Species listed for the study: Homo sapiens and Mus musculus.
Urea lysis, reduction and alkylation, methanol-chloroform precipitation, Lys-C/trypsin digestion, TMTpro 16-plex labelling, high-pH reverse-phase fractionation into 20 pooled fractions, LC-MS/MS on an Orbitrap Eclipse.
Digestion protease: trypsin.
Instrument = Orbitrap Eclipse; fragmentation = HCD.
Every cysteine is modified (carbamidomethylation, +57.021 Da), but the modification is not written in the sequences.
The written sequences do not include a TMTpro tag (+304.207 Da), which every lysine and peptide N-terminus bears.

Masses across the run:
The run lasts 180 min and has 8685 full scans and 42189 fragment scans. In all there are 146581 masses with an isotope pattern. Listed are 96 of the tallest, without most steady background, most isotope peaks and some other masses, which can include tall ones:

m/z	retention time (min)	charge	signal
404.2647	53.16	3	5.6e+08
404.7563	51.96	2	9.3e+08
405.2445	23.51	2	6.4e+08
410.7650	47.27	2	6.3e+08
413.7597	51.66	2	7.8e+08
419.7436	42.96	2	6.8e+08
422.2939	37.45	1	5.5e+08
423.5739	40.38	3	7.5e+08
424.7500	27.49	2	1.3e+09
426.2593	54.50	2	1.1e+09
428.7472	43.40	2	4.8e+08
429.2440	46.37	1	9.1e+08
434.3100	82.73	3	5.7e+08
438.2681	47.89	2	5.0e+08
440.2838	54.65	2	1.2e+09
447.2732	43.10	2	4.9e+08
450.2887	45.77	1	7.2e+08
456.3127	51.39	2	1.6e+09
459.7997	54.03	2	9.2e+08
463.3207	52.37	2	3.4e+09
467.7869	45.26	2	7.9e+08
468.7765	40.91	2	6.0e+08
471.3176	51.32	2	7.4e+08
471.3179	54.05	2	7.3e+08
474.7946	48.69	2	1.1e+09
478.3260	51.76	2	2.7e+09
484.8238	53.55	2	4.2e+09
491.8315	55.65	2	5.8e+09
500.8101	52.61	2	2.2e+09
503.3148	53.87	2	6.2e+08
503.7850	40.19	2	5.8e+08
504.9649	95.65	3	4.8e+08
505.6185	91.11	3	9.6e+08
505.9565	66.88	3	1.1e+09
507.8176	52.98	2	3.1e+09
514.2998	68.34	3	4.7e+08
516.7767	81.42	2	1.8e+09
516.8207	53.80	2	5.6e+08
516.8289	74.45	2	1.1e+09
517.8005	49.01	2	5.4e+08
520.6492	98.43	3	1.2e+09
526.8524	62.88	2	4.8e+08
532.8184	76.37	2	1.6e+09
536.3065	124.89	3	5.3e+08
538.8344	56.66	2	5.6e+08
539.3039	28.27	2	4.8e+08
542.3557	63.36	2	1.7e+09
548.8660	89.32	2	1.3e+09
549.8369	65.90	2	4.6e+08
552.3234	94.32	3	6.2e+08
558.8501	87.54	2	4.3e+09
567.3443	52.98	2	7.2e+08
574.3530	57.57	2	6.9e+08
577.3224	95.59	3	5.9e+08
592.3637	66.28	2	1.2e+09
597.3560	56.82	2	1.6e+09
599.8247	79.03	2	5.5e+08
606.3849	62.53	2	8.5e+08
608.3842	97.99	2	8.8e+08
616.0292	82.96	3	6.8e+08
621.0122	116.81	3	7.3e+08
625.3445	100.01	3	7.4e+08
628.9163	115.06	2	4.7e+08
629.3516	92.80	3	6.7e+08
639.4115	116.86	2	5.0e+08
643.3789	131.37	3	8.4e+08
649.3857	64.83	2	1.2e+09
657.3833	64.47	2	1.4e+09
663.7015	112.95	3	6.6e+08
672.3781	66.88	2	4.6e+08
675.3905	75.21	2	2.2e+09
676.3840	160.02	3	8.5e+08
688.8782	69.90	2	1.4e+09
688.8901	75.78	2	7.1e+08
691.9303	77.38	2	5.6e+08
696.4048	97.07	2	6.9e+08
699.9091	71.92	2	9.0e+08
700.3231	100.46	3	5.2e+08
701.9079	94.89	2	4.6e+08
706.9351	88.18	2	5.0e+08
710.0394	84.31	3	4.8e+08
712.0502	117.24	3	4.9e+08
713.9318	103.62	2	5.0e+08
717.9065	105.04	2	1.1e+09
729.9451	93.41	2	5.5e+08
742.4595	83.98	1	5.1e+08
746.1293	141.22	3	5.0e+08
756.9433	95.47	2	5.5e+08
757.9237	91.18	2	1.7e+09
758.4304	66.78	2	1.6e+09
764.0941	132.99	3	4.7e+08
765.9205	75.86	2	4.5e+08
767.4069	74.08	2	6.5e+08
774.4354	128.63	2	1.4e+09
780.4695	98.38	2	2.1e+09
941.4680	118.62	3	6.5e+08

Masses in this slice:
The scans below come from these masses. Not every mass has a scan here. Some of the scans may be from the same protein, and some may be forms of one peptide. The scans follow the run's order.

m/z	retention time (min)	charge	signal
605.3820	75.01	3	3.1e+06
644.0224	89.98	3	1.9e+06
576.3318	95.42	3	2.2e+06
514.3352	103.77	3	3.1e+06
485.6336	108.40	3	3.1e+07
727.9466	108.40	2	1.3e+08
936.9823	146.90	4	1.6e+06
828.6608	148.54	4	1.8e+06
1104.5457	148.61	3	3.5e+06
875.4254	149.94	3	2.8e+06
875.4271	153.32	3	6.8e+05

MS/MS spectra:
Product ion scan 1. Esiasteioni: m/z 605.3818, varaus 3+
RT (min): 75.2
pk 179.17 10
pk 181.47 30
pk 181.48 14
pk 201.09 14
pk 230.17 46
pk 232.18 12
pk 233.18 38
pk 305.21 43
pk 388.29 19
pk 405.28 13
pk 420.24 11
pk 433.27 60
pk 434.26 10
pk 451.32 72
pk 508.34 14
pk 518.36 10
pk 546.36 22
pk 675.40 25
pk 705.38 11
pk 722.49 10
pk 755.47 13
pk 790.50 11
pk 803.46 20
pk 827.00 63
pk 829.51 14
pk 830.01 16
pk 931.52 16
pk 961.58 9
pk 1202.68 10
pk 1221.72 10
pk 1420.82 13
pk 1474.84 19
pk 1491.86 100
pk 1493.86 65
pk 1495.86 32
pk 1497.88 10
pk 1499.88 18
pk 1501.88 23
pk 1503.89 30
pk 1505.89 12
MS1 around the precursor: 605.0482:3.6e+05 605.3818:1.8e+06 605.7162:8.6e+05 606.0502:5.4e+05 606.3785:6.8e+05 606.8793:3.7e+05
Peptide candidates:
1. QIEQQKK, high
Source protein: V-type proton ATPase subunit E 1 (Atp6v1e1, P50518) (or a close relative)
Interpreted peaks:
  305.21 intact tag
  405.28 a1+
  433.27 b1+
  451.32 y1+
  518.36 a2+
  546.36 b2+
  675.40 b3+
  803.46 b4+
  931.52 b5+

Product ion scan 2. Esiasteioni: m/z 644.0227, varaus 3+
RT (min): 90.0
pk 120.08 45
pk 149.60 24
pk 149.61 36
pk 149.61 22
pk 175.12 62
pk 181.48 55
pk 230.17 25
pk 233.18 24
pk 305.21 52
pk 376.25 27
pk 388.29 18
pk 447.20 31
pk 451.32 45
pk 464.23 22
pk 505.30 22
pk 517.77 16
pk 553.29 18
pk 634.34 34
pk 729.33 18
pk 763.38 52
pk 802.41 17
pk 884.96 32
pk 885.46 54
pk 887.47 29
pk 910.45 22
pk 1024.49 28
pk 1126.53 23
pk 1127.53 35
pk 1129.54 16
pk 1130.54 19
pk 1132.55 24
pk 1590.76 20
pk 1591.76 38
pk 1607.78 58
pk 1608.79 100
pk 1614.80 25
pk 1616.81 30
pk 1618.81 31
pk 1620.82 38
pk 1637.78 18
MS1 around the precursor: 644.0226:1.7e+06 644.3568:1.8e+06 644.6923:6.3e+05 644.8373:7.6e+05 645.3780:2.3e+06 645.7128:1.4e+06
Peptide candidates:
1. AEEEFNIEKGR, high
Source protein: V-type proton ATPase subunit E 1 (Atp6v1e1, P50518) (or a close relative)
Interpreted peaks:
  120.08 Imm-F
  175.12 y1+
  305.21 intact tag
  376.25 b1+
  505.30 b2+
  634.34 b3+
  763.38 b4+
  910.45 b5+
  1024.49 b6+

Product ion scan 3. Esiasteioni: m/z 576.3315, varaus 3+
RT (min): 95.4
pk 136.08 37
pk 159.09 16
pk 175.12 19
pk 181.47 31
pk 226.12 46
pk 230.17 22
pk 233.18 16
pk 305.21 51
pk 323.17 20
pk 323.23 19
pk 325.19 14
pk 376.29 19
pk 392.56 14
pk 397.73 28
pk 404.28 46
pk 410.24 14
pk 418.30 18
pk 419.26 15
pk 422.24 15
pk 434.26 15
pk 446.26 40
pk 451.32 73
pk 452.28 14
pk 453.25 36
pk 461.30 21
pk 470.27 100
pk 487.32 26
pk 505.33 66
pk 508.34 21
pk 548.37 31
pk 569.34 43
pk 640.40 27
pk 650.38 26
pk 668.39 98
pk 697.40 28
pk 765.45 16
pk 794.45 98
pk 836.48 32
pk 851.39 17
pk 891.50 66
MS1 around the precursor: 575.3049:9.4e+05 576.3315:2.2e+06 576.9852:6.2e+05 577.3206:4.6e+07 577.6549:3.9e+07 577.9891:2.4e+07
Peptide candidates:
1. VTYPAPPQVPPTR, high
Source protein: Disks large homolog 3 (Dlg3, P70175)
Interpreted peaks:
  136.08 Imm-Y
  175.12 y1+
  226.12 int PQ
  305.21 intact tag
  323.17 int PPQ
  325.19 int PQV
  376.29 a1+
  397.73 y7++
  404.28 b1+
  422.24 int PPQV
  446.26 y8++
  453.25 y4-NH3+
  470.27 y4+
  487.32 b2-H2O+
  505.33 b2+
  569.34 y5+
  640.40 a3+
  650.38 b3-H2O+
  668.39 b3+
  697.40 y6+
  765.45 b4+
  794.45 y7+
  836.48 b5+
  891.50 y8+

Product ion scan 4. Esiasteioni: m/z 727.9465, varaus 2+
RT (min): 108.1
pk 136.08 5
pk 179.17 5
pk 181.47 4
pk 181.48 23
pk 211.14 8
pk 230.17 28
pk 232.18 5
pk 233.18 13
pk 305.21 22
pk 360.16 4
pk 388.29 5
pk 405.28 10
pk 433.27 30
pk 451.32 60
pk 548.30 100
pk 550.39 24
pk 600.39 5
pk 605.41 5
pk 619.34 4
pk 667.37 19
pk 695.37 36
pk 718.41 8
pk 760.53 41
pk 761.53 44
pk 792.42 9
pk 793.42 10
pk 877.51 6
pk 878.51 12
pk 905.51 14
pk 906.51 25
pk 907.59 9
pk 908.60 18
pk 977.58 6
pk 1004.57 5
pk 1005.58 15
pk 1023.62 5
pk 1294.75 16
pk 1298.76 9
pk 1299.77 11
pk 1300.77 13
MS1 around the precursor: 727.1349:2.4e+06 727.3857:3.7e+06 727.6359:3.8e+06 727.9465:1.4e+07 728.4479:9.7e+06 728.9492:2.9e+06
Peptide candidates:
1. QDFPLVK, high
Source protein: V-type proton ATPase subunit E 1 (Atp6v1e1, P50518)
Interpreted peaks:
  211.14 int PL
  305.21 intact tag
  360.16 int DFP
  405.28 a1+
  433.27 b1+
  451.32 y1+
  548.30 b2+
  550.39 y2+
  667.37 a3+
  695.37 b3+
  760.53 y4+
  792.42 b4+
  877.51 a5+
  905.51 b5+
  907.59 y5+
  1004.57 b6+

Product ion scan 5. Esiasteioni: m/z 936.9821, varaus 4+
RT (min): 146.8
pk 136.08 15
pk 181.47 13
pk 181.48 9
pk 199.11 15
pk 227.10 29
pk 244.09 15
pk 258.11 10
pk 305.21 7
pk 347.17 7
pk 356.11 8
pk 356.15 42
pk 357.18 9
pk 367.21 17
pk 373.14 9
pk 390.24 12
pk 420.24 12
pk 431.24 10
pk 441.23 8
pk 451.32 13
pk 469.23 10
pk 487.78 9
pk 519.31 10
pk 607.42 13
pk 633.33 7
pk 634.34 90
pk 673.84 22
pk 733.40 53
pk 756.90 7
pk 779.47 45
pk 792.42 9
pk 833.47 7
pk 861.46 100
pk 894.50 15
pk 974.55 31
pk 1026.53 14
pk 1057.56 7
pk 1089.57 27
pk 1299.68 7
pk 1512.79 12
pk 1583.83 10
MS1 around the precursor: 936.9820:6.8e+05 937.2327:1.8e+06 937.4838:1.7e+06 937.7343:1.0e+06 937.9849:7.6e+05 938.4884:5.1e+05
Peptide candidates:
1. DVDVQIDQEAYLPEEIAGGVEIYN[Deamidated]GDRK, high
Source protein: V-type proton ATPase subunit E 1 (Atp6v1e1, P50518)
Interpreted peaks:
  136.08 Imm-Y
  199.11 int PE-CO
  227.10 int PE
  244.09 int DQ
  258.11 int QE
  305.21 intact tag
  356.15 int PEE
  357.18 int QID
  373.14 int DQE
  390.24 y4++
  420.24 b1+
  451.32 y1+
  469.23 int LPEE
  519.31 b2+
  607.42 y2+
  634.34 b3+
  733.40 b4+
  756.90 y11++
  779.47 y4+
  792.42 y12++
  833.47 a5+
  861.46 b5+
  894.50 y5+
  974.55 b6+
  1026.53 y16++
  1057.56 y6+
  1089.57 b7+
  1299.68 y8+
  1512.79 y11+
  1583.83 y12+

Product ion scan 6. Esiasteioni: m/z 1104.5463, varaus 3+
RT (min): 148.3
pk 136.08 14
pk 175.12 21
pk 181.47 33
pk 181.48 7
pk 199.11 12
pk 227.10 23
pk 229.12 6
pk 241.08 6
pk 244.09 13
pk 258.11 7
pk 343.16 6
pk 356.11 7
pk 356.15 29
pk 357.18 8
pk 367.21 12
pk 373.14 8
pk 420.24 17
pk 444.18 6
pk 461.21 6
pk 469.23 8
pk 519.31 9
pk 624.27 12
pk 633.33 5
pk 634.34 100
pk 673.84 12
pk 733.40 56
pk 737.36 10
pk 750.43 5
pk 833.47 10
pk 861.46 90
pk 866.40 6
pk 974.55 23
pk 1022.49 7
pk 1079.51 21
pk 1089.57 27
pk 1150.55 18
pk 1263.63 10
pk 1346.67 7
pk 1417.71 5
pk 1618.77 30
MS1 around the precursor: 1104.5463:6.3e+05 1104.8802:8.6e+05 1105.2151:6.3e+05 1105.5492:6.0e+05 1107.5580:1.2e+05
Against scan 5, this peptide measures about 433.28 Da lighter. Shared peaks include scan 5's b1+, b2+, b3+, b4+, b5+, b6+ and b7+. Shifted by that mass: that scan's y5+ to 461.21 (y4+ here), y6+ to 624.27 (y5+ here), y8+ to 866.40 (y7+ here), y11+ to 1079.51 (y10+ here), y12+ to 1150.55 (y11+ here).
Peptide candidates:
1. DVDVQIDQEAYLPEEIAGGVEIYNGDR, high
Source protein: V-type proton ATPase subunit E 1 (Atp6v1e1, P50518)
Interpreted peaks:
  136.08 Imm-Y
  175.12 y1+
  199.11 int PE-CO
  227.10 int PE
  229.12 int ID
  244.09 int DQ
  258.11 int QE
  343.16 int DVQ
  356.15 int PEE
  357.18 int QID
  373.14 int DQE
  420.24 b1+
  444.18 y4-NH3+
  461.21 y4+
  469.23 int LPEE
  519.31 b2+
  624.27 y5+
  634.34 b3+
  733.40 b4+
  737.36 y6+
  833.47 a5+
  861.46 b5+
  866.40 y7+
  974.55 b6+
  1022.49 y9+
  1079.51 y10+
  1089.57 b7+
  1150.55 y11+
  1263.63 y12+
  1346.67 b9+
  1417.71 b10+
  1618.77 y15+

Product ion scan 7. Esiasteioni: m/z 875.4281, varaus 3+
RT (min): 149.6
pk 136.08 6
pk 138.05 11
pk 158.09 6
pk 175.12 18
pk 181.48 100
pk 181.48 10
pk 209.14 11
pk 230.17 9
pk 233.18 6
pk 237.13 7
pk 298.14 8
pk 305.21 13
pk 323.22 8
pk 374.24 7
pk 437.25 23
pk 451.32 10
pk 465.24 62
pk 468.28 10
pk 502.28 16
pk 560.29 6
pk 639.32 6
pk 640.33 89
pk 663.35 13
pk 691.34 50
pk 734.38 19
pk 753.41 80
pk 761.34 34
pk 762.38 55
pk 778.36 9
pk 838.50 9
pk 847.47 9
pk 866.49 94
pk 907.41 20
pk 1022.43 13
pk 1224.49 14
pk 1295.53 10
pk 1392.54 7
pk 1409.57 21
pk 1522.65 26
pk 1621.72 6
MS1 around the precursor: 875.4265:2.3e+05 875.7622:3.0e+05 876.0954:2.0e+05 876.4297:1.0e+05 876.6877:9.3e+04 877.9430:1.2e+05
Peptide candidates:
1. YGDILHVINASDDEW[Dioxidation]WQAR, fairly high
Source protein: Disks large homolog 3 (Dlg3, P70175) (or a close relative)
Interpreted peaks:
  136.08 Imm-Y
  158.09 y1-NH3+
  175.12 y1+
  209.14 int HV-CO
  237.13 int HV
  305.21 intact tag
  468.28 b1+
  502.28 b6++
  560.29 y4+
  640.33 b3+
  753.41 b4+
  761.34 y5-NH3+
  778.36 y5+
  838.50 a5+
  866.49 b5+
  907.41 y6+
  1022.43 y7+
  1224.49 y9+
  1295.53 y10+
  1392.54 y11-NH3+
  1409.57 y11+
  1522.65 y12+
  1621.72 y13+

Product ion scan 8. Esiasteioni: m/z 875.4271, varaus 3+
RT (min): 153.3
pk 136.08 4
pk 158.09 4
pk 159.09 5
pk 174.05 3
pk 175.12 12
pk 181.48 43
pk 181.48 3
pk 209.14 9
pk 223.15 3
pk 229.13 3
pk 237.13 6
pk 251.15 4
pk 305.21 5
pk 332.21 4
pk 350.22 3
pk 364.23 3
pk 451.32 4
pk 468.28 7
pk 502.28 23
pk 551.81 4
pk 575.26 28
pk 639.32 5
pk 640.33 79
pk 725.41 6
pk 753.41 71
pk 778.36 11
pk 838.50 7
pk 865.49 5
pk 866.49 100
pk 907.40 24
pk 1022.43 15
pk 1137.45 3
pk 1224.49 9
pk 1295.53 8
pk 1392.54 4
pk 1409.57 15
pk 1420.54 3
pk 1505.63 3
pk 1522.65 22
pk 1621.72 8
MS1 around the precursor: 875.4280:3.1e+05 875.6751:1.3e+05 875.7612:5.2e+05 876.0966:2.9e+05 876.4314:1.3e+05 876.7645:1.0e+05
Same precursor as scan 7, but 4 min later. A modification may sit on another residue here, which would move the fragments between the two sites. Shared peaks include scan 7's y5+, y6+, y7+, y9+, y10+, y11+, y12+ and y13+.
Peptide candidates:
1. YGDILHVINASDDEWW[Dioxidation]QAR, medium
2. YGDILHVINASDDEW[Dioxidation]WQAR, very low
Source protein: Disks large homolog 3 (Dlg3, P70175) (or a close relative)
Interpreted peaks, assuming the first:
  136.08 Imm-Y
  158.09 y1-NH3+
  159.09 Imm-W
  175.12 y1+
  209.14 int HV-CO
  223.15 int LH-CO
  229.13 y2-NH3+
  237.13 int HV
  251.15 int LH
  305.21 intact tag
  350.22 int LHV
  364.23 int ILH
  468.28 b1+
  502.28 b6++
  551.81 b7++
  575.26 y4-NH3+
  640.33 b3+
  725.41 a4+
  753.41 b4+
  778.36 y5+
  838.50 a5+
  866.49 b5+
  907.40 y6+
  1022.43 y7+
  1137.45 y8+
  1224.49 y9+
  1295.53 y10+
  1392.54 y11-NH3+
  1409.57 y11+
  1505.63 y12-NH3+
  1522.65 y12+
  1621.72 y13+

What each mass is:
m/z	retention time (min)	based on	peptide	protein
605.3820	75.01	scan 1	QIEQQKK	Atp6v1e1 (or a close relative)
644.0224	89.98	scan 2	AEEEFNIEKGR	Atp6v1e1 (or a close relative)
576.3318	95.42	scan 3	VTYPAPPQVPPTR	Dlg3
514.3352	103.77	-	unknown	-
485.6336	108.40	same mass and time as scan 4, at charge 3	QDFPLVK	Atp6v1e1
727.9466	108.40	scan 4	QDFPLVK	Atp6v1e1
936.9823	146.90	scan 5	DVDVQIDQEAYLPEEIAGGVEIYN[Deamidated]GDRK	Atp6v1e1
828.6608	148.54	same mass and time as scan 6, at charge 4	DVDVQIDQEAYLPEEIAGGVEIYNGDR	Atp6v1e1
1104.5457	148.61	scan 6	DVDVQIDQEAYLPEEIAGGVEIYNGDR	Atp6v1e1
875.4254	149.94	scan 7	YGDILHVINASDDEW[Dioxidation]WQAR	Dlg3 (or a close relative)
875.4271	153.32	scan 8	YGDILHVINASDDEWW[Dioxidation]QAR (site uncertain)	Dlg3 (or a close relative)

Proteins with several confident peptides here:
- Scans 1, 2, 4, 5 and 6: 5 peptides of V-type proton ATPase subunit E 1 (Atp6v1e1, P50518). These scans cover residues 34-44, 63-69, 139-145 and 162-189 of its 226 residues. 2 of the peptides could also come from a close relative.
- Scans 3, 7 and 8: 2 peptides of Disks large homolog 3 (Dlg3, P70175). These scans cover residues 372-384 and 547-565 of its 849 residues. 1 of the peptides could also come from a close relative.